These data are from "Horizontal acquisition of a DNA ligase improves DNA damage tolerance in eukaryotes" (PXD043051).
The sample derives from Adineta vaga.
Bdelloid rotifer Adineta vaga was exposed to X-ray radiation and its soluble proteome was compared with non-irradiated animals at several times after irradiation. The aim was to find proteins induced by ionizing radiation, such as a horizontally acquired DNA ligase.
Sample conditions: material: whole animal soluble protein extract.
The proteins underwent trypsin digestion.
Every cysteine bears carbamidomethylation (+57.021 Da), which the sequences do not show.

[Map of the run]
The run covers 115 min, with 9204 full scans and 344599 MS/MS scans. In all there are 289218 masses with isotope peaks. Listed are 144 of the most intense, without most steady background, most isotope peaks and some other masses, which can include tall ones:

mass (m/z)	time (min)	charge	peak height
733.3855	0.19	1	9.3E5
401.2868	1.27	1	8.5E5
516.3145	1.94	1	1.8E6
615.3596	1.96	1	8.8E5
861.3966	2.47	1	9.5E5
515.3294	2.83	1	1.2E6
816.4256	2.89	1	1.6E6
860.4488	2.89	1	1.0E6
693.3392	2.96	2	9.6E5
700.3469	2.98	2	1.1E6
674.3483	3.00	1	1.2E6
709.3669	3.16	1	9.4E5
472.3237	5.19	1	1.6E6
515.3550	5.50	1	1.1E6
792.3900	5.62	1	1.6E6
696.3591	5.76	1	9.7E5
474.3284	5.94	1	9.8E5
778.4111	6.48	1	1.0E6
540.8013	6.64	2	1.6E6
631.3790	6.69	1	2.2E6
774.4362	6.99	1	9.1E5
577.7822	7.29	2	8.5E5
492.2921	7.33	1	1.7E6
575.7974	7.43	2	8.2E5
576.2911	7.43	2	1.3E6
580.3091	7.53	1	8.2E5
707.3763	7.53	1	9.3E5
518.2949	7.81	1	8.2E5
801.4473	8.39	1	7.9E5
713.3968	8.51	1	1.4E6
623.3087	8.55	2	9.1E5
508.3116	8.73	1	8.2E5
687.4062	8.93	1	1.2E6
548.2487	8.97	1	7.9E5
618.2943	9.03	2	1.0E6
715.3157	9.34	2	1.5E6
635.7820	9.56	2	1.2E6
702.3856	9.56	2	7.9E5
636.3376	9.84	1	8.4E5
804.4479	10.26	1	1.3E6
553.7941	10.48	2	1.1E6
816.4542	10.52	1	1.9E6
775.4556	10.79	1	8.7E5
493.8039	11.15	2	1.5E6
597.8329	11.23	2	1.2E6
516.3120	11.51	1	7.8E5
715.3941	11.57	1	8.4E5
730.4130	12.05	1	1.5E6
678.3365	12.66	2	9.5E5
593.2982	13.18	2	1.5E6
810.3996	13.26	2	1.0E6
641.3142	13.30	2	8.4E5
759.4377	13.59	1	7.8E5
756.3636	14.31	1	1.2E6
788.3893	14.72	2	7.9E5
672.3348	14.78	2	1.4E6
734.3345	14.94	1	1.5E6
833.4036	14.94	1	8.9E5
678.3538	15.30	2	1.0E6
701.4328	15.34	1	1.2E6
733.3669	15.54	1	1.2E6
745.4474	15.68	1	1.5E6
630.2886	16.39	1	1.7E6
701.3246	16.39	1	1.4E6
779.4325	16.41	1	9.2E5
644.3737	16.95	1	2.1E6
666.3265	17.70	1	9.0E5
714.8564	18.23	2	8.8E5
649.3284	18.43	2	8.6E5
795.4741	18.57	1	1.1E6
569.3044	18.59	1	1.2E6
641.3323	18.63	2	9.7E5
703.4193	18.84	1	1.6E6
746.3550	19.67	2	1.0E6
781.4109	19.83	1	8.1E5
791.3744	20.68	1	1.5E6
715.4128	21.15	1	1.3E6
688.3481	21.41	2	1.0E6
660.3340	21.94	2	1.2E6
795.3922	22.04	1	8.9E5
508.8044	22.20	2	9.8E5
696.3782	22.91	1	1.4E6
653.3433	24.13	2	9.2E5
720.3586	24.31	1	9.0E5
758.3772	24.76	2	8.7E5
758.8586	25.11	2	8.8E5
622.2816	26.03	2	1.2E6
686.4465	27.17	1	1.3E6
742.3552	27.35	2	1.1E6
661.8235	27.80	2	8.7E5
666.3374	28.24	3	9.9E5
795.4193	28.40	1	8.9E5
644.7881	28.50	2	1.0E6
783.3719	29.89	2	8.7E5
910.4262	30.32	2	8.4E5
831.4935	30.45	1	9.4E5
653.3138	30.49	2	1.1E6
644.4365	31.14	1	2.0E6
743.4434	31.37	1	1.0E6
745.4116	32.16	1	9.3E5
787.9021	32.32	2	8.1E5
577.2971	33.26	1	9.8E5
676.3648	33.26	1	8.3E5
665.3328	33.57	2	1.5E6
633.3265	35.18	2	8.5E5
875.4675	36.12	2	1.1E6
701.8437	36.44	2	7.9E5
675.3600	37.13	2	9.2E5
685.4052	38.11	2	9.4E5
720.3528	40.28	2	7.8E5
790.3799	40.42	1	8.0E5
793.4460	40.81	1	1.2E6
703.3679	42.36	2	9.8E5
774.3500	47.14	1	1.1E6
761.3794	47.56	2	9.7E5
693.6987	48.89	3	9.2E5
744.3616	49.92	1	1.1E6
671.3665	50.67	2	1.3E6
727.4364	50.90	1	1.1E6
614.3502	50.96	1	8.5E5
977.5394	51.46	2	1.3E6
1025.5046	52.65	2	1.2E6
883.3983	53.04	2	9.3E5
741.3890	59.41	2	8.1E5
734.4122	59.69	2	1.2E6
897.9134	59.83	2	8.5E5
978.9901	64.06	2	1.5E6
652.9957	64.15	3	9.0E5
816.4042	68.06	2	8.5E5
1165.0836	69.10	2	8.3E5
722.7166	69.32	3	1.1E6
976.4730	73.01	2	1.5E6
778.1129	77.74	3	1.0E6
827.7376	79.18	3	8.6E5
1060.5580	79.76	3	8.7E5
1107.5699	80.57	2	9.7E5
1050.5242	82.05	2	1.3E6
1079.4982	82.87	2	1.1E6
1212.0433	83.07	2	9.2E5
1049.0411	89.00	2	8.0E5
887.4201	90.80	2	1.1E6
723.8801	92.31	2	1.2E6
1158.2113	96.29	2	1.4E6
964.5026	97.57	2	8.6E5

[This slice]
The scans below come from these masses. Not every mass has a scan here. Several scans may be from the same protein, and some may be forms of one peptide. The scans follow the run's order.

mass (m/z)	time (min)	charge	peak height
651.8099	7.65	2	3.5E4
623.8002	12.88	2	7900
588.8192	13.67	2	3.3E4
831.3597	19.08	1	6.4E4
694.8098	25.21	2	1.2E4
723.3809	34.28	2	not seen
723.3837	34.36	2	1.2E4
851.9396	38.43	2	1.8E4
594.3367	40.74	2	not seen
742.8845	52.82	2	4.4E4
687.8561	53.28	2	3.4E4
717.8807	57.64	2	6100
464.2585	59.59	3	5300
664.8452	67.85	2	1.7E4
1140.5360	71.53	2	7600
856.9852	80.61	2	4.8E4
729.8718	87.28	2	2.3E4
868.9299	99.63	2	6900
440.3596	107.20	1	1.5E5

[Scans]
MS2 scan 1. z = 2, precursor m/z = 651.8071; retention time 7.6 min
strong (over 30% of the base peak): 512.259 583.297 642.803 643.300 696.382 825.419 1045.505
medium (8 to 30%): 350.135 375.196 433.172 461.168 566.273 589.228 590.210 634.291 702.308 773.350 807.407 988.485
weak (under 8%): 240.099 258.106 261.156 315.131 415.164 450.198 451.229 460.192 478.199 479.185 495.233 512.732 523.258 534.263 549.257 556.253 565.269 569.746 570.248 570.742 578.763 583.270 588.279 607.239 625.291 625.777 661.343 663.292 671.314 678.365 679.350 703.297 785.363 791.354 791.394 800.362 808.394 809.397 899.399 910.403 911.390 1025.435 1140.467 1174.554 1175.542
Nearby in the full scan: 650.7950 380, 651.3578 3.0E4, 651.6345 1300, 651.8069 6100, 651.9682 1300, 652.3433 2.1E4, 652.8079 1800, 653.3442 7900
Matched peaks: none made
Peptide call: no peptide assigned

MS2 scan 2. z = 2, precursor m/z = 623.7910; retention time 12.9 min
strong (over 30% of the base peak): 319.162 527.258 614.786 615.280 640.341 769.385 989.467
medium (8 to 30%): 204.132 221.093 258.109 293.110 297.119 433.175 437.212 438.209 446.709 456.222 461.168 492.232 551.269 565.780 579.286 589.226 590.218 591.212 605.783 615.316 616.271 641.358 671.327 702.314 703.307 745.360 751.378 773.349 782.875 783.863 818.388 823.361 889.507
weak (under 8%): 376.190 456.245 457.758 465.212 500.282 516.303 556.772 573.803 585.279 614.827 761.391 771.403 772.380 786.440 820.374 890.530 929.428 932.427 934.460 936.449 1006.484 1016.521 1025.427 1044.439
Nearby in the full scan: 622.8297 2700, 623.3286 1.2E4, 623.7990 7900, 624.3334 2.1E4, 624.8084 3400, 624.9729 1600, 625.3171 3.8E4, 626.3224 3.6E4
Matched peaks: y(2) = 204.132 | y(3) = 319.162 | y(4) = 456.222 | y(5) = 527.258 | y(6) = 640.341 | y(7) = 769.385 | y(9) = 989.467 | b(2) = 258.109 | y(4)-H2O = 438.209 | y(7)-H2O = 751.378 | y(7)-H2O(2+) = 376.190 | b(3)-H2O = 297.119 | b(4)-NH3 = 461.168 | b(5)-H2O = 589.226 | b(5)-NH3 = 590.218 | b(6)-H2O = 702.314 | b(7)-H2O = 773.349 | b(9)-H2O = 1025.427 | p-H2O(2+) = 614.786 | p-NH3(2+) = 615.280 | int. GY = 221.093 | int. LAHN[Deamidated] = 437.212
Peptide call: QEGYELAHN[Deamidated]GK, probability 0.98
From: protein-serine/threonine phosphatase (EDS130_LOCUS38421, A0A815NIK4, Adineta ricciae)

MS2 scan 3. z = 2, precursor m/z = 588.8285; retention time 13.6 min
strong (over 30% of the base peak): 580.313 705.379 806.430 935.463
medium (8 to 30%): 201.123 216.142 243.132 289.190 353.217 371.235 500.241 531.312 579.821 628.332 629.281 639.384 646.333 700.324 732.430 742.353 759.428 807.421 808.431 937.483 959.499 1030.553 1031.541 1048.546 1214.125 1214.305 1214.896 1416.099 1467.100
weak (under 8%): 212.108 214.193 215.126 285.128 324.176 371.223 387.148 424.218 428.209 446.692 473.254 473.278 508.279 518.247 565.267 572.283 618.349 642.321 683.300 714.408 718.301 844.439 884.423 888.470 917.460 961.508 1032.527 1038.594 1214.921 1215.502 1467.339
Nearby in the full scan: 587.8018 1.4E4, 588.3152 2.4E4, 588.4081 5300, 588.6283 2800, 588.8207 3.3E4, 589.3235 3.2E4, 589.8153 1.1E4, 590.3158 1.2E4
Matched peaks: y(3) = 289.190 | y(5) = 531.312 | y(6) = 618.349 | y(7) = 705.379 | y(8) = 806.430 | y(9) = 935.463 | y(10) = 1048.546 | b(3) = 371.223 | b(6) = 646.333 | b(7) = 759.428 | b(8) = 888.470 | b(9) = 959.499 | b(10) = 1030.553 | y(2)-NH3 = 201.123 | y(9)-H2O = 917.460 | y(10)-NH3 = 1031.541 | b(3)-H2O = 353.217 | b(6)-H2O = 628.332 | a(2) = 214.193 | p-H2O(2+) = 579.821 | p-NH3(2+) = 580.313
Peptide call: KLETSSLEAAK, probability 0.99
From: protein-serine/threonine phosphatase (EDS130_LOCUS38421, A0A815NIK4, Adineta ricciae)

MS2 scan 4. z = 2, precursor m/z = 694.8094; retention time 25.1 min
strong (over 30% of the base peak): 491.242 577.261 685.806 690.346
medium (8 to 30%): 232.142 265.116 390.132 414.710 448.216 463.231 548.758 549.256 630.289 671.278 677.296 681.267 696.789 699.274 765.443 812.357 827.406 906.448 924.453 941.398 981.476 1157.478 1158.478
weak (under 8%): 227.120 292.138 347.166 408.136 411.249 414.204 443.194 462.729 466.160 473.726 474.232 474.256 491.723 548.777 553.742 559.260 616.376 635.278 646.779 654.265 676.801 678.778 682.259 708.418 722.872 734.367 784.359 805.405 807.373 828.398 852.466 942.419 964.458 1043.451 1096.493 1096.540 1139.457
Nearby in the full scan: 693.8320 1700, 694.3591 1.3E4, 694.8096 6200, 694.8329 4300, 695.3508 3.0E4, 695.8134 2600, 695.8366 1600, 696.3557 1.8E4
Matched peaks: none made
Peptide call: unknown

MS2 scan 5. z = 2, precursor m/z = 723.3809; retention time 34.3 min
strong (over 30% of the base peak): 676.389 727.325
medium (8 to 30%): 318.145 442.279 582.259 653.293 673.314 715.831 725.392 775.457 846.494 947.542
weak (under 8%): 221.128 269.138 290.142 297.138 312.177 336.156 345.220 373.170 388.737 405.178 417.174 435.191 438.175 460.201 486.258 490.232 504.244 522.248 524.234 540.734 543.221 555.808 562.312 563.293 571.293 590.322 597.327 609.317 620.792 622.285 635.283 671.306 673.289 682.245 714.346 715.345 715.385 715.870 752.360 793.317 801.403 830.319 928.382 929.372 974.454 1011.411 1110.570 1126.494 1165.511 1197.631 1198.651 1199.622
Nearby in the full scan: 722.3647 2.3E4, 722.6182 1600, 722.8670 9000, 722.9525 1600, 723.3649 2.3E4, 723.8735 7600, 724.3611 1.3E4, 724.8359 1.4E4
Matched peaks: y(3) = 345.220 | y(4) = 442.279 | y(6) = 676.389 | y(7) = 775.457 | y(8) = 846.494 | y(9) = 947.542 | y(10)(2+) = 555.808 | y(11) = 1197.631 | b(3) = 336.156 | b(6) = 671.306 | y(5)-NH3 = 562.312 | y(11)-H2O(2+) = 590.322 | b(3)-H2O = 318.145 | b(5)-H2O = 582.259 | b(6)-H2O = 653.293 | b(7)-H2O = 752.360 | a(2) = 221.128
Peptide call: FTSYTAVPHPAVR, probability 0.99
From: protein-serine/threonine phosphatase (EDS130_LOCUS38421, A0A815NIK4, Adineta ricciae)

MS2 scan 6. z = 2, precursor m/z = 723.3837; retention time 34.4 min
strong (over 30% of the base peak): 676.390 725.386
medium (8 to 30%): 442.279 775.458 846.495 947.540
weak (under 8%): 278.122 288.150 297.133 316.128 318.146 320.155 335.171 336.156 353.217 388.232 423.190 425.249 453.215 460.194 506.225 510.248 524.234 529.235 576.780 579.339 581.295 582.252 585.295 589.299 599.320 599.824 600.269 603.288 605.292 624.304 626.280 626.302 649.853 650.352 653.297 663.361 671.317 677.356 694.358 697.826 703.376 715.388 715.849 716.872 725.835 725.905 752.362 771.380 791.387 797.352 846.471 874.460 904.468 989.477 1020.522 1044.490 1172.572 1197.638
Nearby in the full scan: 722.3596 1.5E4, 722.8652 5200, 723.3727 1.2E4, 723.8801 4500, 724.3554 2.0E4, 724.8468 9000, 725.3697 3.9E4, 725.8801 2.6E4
Same precursor as scan 5 and at about the same time. Shared peaks include scan 5's b(3), y(4), y(6), y(7), y(8), y(9) and y(11).
Matched peaks: y(4) = 442.279 | y(5) = 579.339 | y(6) = 676.390 | y(7) = 775.458 | y(7)(2+) = 388.232 | y(8) = 846.495 | y(9) = 947.540 | y(11) = 1197.638 | y(11)(2+) = 599.320 | y(12)(2+) = 649.853 | b(3) = 336.156 | b(5) = 600.269 | b(11) = 1172.572 | y(4)-NH3 = 425.249 | b(3)-H2O = 318.146 | b(5)-H2O = 582.252 | b(6)-H2O = 653.297 | b(7)-H2O = 752.362 | int. SYTA = 423.190 | y(12)(2+)+i = 650.352
Peptide call: FTSYTAVPHPAVR, probability 0.99
From: protein-serine/threonine phosphatase (EDS130_LOCUS38421, A0A815NIK4, Adineta ricciae)

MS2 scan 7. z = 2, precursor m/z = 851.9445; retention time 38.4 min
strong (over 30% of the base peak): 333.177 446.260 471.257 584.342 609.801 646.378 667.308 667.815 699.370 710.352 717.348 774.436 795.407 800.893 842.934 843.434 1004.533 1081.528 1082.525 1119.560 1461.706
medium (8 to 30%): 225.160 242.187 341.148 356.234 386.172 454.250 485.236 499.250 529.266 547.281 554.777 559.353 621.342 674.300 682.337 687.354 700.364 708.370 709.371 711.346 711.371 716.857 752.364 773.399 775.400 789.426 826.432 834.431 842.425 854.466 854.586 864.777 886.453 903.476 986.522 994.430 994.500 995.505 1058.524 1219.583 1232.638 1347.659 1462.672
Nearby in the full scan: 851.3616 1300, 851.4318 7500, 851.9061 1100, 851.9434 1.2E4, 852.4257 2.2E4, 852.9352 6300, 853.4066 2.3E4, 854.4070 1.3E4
Matched peaks: none made
Peptide call: not identified

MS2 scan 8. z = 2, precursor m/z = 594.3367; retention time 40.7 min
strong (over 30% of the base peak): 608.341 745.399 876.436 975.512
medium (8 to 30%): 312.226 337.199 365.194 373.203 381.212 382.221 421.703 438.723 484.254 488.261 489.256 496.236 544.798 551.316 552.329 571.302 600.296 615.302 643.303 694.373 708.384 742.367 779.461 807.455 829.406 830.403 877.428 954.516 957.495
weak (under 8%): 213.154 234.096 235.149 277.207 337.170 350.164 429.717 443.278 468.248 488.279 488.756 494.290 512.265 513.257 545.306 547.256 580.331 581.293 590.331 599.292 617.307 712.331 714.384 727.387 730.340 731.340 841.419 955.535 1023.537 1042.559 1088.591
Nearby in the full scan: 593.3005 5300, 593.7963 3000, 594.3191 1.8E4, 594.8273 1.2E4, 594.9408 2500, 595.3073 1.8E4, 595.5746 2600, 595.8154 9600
Matched peaks: y(3) = 381.212 | y(4) = 494.290 | y(5) = 551.316 | y(6) = 608.341 | y(7) = 745.399 | y(7)(2+) = 373.203 | y(8) = 876.436 | y(8)(2+) = 438.723 | y(9) = 975.512 | y(9)(2+) = 488.261 | y(10) = 1088.591 | y(10)(2+) = 544.798 | b(3) = 312.226 | b(5) = 580.331 | b(7) = 694.373 | b(8) = 807.455 | b(9) = 954.516 | y(6)-H2O = 590.331 | y(7)-H2O = 727.387 | y(8)-H2O(2+) = 429.717 | y(9)-H2O = 957.495 | b(10)-H2O = 1023.537 | a(5) = 552.329 | a(8) = 779.461 | int. HGGL = 365.194
Peptide call: VLVMHGGLFSK, probability 0.99
From: protein-serine/threonine phosphatase (EDS130_LOCUS38421, A0A815NIK4, Adineta ricciae)

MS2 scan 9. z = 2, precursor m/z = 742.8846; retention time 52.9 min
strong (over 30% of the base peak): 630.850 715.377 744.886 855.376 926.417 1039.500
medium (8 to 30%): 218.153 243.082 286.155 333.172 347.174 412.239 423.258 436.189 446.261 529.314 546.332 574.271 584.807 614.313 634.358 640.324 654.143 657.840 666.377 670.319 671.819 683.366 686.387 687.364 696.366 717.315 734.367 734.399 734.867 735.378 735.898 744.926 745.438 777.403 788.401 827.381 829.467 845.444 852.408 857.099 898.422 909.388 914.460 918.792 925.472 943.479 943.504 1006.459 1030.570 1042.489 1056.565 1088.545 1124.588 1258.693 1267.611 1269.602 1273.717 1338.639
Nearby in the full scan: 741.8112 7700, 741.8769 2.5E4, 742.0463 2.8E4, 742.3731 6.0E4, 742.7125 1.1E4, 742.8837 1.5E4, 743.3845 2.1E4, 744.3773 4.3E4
Matched peaks: y(2) = 218.153 | y(3) = 333.172 | y(4) = 446.261 | b(2) = 286.155 | b(6) = 855.376 | b(7) = 926.417 | b(8) = 1039.500 | b(10) = 1267.611 | b(11) = 1338.639 | b(7)-NH3 = 909.388 | a(6) = 827.381 | a(7) = 898.422 | p-NH3(2+) = 734.367 | p-NH3(2+)+i = 734.867
Peptide call: REWYGYALIDAK, probability 0.85
From: protein-serine/threonine phosphatase (EDS130_LOCUS38421, A0A815NIK4, Adineta ricciae)
Likely also present: IVSVEKHPDADSLYVEQIDLGEEKPR (4+, m/z 742.39): y(4) = 529.314 | y(6) = 715.377 | y(8) = 943.479 | y(9) = 1056.565

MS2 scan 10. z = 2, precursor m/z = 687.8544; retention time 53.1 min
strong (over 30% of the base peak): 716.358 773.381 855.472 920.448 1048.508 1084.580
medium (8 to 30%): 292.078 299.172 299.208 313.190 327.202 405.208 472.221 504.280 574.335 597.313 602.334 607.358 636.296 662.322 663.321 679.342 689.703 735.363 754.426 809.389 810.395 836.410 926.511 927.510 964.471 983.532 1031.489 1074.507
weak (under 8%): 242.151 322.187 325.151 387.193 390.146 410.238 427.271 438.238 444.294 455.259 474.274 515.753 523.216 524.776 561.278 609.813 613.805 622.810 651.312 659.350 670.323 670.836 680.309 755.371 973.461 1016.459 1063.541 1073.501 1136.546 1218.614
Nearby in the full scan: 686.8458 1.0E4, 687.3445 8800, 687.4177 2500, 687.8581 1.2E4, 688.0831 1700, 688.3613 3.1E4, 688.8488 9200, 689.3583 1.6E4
Matched peaks: y(3) = 405.208 | y(4) = 504.280 | y(6) = 716.358 | y(7) = 773.381 | y(7)(2+) = 387.193 | y(8) = 920.448 | y(9) = 1048.508 | y(11) = 1218.614 | y(11)(2+) = 609.813 | b(4) = 327.202 | b(5) = 455.259 | b(6) = 602.334 | b(7) = 659.350 | y(7)-H2O = 755.371 | y(9)-NH3 = 1031.489 | y(9)-H2O(2+) = 515.753 | b(5)-NH3 = 438.238 | a(4) = 299.208 | a(6) = 574.335 | p-NH3(2+) = 679.342 | int. LQ = 242.151 | int. GLQ = 299.172
Peptide call: GVGLQFGPDVTER, probability 0.99
From: protein-serine/threonine phosphatase (EDS130_LOCUS38421, A0A815NIK4, Adineta ricciae)
Likely also present: MCTGATFYIVGR (2+, m/z 688.33): b(2) = 292.078 | y(4) = 444.294 | y(5) = 607.358 | y(6) = 754.426 | y(7) = 855.472 | y(8) = 926.511 | y(9) = 983.532 | y(10) = 1084.580

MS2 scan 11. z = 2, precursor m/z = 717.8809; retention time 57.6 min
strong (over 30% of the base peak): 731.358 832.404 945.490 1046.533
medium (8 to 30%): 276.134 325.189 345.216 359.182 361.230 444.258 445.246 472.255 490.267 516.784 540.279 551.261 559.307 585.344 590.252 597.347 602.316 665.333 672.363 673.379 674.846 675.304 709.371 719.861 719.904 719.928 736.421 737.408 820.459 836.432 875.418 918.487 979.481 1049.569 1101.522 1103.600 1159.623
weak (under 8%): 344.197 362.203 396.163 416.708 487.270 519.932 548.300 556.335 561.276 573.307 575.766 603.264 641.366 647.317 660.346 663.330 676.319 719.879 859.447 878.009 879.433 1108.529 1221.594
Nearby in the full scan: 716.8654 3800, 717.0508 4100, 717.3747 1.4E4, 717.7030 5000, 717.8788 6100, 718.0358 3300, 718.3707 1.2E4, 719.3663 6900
Matched peaks: y(3) = 345.216 | y(5) = 559.307 | y(7) = 731.358 | y(8) = 832.404 | y(8)(2+) = 416.708 | y(9) = 945.490 | y(10) = 1046.533 | y(11) = 1159.623 | b(3) = 276.134 | b(5) = 490.267 | b(5)-H2O = 472.255 | b(6)-H2O = 585.344 | p-NH3(2+) = 709.371
Peptide call: GAFITITGDDVTPK, probability 0.99
From: a variant or close relative of protein-serine/threonine phosphatase (EDS130_LOCUS38421, A0A815NIK4, Adineta ricciae)

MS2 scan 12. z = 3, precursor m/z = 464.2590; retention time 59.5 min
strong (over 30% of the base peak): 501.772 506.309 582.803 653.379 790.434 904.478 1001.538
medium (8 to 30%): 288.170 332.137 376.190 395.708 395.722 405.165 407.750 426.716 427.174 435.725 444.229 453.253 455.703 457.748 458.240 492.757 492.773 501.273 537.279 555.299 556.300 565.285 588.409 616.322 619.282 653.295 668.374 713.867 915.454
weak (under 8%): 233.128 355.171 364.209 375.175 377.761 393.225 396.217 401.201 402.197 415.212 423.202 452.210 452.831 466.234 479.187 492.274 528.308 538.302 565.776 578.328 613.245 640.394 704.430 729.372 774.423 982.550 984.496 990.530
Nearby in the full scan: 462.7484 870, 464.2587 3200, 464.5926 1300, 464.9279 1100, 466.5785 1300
Matched peaks: y(4) = 506.309 | y(5) = 653.379 | y(6) = 790.434 | y(6)(2+) = 395.722 | y(7) = 904.478 | y(8) = 1001.538 | y(8)(2+) = 501.273 | y(9)(2+) = 582.803 | y(7)-NH3(2+) = 444.229 | y(8)-NH3 = 984.496 | y(8)-NH3(2+) = 492.757
Peptide call: LLYPNHFFLAR, probability 0.99
From: a variant or close relative of protein-serine/threonine phosphatase (EDS130_LOCUS38421, A0A815NIK4, Adineta ricciae)

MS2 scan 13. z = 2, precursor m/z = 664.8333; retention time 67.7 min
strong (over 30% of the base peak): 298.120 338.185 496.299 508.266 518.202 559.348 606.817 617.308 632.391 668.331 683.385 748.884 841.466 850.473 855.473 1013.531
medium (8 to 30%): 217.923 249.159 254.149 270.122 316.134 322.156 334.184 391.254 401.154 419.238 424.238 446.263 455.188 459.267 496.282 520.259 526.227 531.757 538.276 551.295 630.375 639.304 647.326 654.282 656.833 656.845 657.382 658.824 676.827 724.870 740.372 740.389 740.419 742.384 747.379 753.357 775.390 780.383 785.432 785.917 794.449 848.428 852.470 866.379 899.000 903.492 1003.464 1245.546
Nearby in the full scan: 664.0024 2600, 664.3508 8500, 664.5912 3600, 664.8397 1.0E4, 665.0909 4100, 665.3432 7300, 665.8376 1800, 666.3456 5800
Matched peaks: y(4) = 446.263 | y(5) = 559.348 | y(6) = 630.375 | y(8) = 850.473 | y(9) = 1013.531 | b(2) = 316.134 | b(2)-H2O = 298.120 | b(4)-H2O = 518.202
Peptide call: EWYGYALIDAK, probability 0.85
From: protein-serine/threonine phosphatase (EDS130_LOCUS38421, A0A815NIK4, Adineta ricciae)

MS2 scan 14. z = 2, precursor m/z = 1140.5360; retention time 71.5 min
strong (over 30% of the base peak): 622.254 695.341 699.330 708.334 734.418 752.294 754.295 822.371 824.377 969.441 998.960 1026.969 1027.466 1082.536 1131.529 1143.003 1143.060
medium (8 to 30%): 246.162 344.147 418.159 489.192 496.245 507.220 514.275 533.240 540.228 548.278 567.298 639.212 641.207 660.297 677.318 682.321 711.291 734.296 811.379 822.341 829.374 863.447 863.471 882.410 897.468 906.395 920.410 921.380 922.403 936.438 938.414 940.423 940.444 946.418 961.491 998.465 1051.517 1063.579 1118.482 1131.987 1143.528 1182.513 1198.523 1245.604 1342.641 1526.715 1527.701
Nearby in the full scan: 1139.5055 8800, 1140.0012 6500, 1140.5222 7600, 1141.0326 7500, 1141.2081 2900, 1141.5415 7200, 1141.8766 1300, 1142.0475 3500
Matched peaks: y(6) = 708.334 | y(7) = 822.371 | y(8) = 969.441 | y(9) = 1082.536 | y(10) = 1245.604 | y(11) = 1342.641 | y(17)(2+) = 998.465 | y(18)(2+) = 1026.969 | b(7) = 695.341 | b(8) = 824.377 | b(9) = 938.414 | b(11) = 1198.523 | b(6)-H2O = 548.278 | b(7)-H2O = 677.318 | b(9)-H2O = 920.410 | b(9)-NH3 = 921.380 | p-H2O(2+) = 1131.529 | int. PPSEE = 540.228 | y(18)(2+)+i = 1027.466
Peptide call: LNGPPSEENPYLFNGDFVDR, probability 0.99
From: protein-serine/threonine phosphatase (EDS130_LOCUS38421, A0A815NIK4, Adineta ricciae)

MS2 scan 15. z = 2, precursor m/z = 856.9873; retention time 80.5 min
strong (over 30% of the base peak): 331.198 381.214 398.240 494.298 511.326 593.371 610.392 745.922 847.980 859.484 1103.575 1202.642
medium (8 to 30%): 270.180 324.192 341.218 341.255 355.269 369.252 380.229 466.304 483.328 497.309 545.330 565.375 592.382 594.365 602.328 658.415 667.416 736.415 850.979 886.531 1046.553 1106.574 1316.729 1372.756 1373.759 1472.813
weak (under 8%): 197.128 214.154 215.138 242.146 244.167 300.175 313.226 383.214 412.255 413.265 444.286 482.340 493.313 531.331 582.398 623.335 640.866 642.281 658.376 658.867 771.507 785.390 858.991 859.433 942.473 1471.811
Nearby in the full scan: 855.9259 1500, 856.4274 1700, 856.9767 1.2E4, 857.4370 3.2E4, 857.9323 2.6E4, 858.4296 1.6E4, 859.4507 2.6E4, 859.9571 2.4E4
Matched peaks: y(2) = 244.167 | y(3) = 331.198 | y(4) = 444.286 | y(5) = 545.330 | y(6) = 658.415 | y(7) = 771.507 | y(8) = 886.531 | y(9) = 1046.553 | y(10) = 1103.575 | y(11) = 1202.642 | y(12)(2+) = 658.376 | y(13) = 1372.756 | y(14) = 1471.811 | y(14)(2+) = 736.415 | b(2) = 242.146 | b(3) = 341.218 | b(4) = 398.240 | b(5) = 511.326 | b(6) = 610.392 | b(7) = 667.416 | b(9) = 942.473 | b(3)-NH3 = 324.192 | b(4)-H2O = 380.229 | b(4)-NH3 = 381.214 | b(5)-H2O = 493.313 | b(5)-NH3 = 494.298 | b(6)-H2O = 592.382 | b(6)-NH3 = 593.371 | a(2) = 214.154 | a(3) = 313.226 | a(5) = 483.328 | a(6) = 582.398 | p-H2O(2+) = 847.980 | int. LT-H2O = 197.128 | int. LT = 215.138 | int. IVG = 270.180 | int. VGLV = 369.252 | y(14)+i = 1472.813
Peptide call: QIVGLVGCDLLTISPK, probability 0.75

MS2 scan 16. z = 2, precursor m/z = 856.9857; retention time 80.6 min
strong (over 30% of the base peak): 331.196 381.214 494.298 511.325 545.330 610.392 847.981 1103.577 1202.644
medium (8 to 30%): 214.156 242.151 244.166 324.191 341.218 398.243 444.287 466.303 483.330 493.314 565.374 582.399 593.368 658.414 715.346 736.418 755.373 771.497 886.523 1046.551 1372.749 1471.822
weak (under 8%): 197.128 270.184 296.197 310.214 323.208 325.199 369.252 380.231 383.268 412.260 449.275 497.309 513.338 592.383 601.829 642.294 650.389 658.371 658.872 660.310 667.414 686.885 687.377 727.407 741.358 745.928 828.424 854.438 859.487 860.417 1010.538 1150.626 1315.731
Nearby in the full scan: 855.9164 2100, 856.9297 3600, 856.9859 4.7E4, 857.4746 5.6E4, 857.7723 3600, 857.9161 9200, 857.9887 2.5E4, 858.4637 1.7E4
Matched peaks: y(2) = 244.166 | y(3) = 331.196 | y(4) = 444.287 | y(5) = 545.330 | y(6) = 658.414 | y(7) = 771.497 | y(8) = 886.523 | y(9) = 1046.551 | y(10) = 1103.577 | y(11) = 1202.644 | y(11)(2+) = 601.829 | y(12) = 1315.731 | y(12)(2+) = 658.371 | y(13) = 1372.749 | y(13)(2+) = 686.885 | y(14) = 1471.822 | y(14)(2+) = 736.418 | b(2) = 242.151 | b(3) = 341.218 | b(4) = 398.243 | b(5) = 511.325 | b(6) = 610.392 | b(7) = 667.414 | y(14)-H2O(2+) = 727.407 | b(3)-H2O = 323.208 | b(3)-NH3 = 324.191 | b(4)-H2O = 380.231 | b(4)-NH3 = 381.214 | b(5)-H2O = 493.314 | b(5)-NH3 = 494.298 | b(6)-H2O = 592.383 | b(6)-NH3 = 593.368 | b(7)-NH3 = 650.389 | b(11)-H2O = 1150.626 | a(2) = 214.156 | a(5) = 483.330 | a(6) = 582.399 | p-H2O(2+) = 847.981 | int. VGLV = 369.252 | int. IVGL = 383.268 | y(12)(2+)+i = 658.872
Peptide call: QIVGLVGCDLLTISPK, probability 0.75

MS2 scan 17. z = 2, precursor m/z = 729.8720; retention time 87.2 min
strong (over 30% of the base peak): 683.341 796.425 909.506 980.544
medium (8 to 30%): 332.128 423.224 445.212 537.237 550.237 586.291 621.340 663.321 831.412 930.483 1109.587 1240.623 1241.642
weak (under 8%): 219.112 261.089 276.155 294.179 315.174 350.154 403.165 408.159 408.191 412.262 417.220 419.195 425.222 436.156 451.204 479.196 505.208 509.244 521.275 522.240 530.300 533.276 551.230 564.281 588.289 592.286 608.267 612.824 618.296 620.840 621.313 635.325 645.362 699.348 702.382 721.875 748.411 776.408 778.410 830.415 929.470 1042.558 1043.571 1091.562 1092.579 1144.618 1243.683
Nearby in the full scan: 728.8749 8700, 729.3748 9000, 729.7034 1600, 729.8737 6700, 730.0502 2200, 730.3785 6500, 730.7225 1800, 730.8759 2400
Matched peaks: y(2) = 276.155 | y(3) = 423.224 | y(4) = 586.291 | y(5) = 683.341 | y(6) = 796.425 | y(7) = 909.506 | y(8) = 980.544 | y(9) = 1109.587 | y(10) = 1240.623 | b(2) = 219.112 | b(3) = 350.154 | b(4) = 479.196 | b(5) = 550.237 | b(6) = 663.321 | b(7) = 776.408 | y(6)-H2O = 778.410 | a(4) = 451.204 | a(5) = 522.240 | a(6) = 635.325 | a(7) = 748.411 | int. ME = 261.089 | int. MEA = 332.128 | int. FME = 408.159 | int. PYF = 408.191 | int. MEAL = 445.212 | int. LPYF = 521.275 | int. PYFE = 537.237
Peptide call: AFMEALLPYFEK, probability 0.99
From: a variant or close relative of protein-serine/threonine phosphatase (EDS130_LOCUS38421, A0A815NIK4, Adineta ricciae)
Likely also present: DTPTLVELYMFK (2+, m/z 728.87): y(2) = 294.179 | y(3) = 425.222 | y(4) = 588.289 | y(6) = 830.415 | y(8) = 1042.558

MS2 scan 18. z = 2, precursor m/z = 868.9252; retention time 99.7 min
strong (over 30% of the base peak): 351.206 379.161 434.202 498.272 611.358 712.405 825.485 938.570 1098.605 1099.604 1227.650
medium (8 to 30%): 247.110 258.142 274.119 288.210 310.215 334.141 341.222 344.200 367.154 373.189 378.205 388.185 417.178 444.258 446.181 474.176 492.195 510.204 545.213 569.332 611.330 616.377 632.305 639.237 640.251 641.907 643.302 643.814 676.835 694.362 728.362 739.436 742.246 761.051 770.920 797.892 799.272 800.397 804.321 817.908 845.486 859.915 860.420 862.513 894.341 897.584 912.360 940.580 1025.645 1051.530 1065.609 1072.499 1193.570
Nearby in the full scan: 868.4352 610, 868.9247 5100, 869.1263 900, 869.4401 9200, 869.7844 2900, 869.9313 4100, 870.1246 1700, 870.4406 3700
Matched peaks: y(3) = 351.206 | y(4) = 498.272 | y(5) = 611.358 | y(6) = 712.405 | y(7) = 825.485 | y(8) = 938.570 | y(9) = 1098.605 | y(10) = 1227.650 | b(4) = 379.161 | b(5) = 510.204 | b(6) = 639.237 | b(7) = 799.272 | b(8) = 912.360 | b(3)-H2O = 274.119 | b(5)-H2O = 492.195 | b(8)-H2O = 894.341 | p-H2O(2+) = 859.915 | p-NH3(2+) = 860.420
Peptide call: GSFSMECILTLFGFK, probability 0.99
From: protein-serine/threonine phosphatase (EDS130_LOCUS38421, A0A815NIK4, Adineta ricciae)

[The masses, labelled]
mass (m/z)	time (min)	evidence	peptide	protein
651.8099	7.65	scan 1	unknown	-
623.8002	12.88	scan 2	QEGYELAHN[Deamidated]GK	protein-serine/threonine phosphatase (A0A815NIK4)
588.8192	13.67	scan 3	KLETSSLEAAK	protein-serine/threonine phosphatase (A0A815NIK4)
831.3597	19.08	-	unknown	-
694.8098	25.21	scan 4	unknown	-
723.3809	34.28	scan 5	FTSYTAVPHPAVR	protein-serine/threonine phosphatase (A0A815NIK4)
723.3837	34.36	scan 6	FTSYTAVPHPAVR	protein-serine/threonine phosphatase (A0A815NIK4)
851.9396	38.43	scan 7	unknown	-
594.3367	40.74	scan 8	VLVMHGGLFSK	protein-serine/threonine phosphatase (A0A815NIK4)
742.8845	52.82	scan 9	REWYGYALIDAK	protein-serine/threonine phosphatase (A0A815NIK4)
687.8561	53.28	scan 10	GVGLQFGPDVTER	protein-serine/threonine phosphatase (A0A815NIK4)
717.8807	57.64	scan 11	GAFITITGDDVTPK	a variant or close relative of protein-serine/threonine phosphatase (A0A815NIK4)
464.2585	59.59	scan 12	LLYPNHFFLAR	a variant or close relative of protein-serine/threonine phosphatase (A0A815NIK4)
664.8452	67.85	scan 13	EWYGYALIDAK	protein-serine/threonine phosphatase (A0A815NIK4)
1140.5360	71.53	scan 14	LNGPPSEENPYLFNGDFVDR	protein-serine/threonine phosphatase (A0A815NIK4)
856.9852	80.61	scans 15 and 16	QIVGLVGCDLLTISPK (uncertain)	-
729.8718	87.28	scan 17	AFMEALLPYFEK	a variant or close relative of protein-serine/threonine phosphatase (A0A815NIK4)
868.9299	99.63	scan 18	GSFSMECILTLFGFK	protein-serine/threonine phosphatase (A0A815NIK4)
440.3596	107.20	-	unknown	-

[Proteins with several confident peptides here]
- Scans 2, 3, 5, 6, 8, 9, 10, 11, 12, 13, 14, 17 and 18: 12 peptides of protein-serine/threonine phosphatase (EDS130_LOCUS38421, A0A815NIK4, Adineta ricciae) or of its close relatives.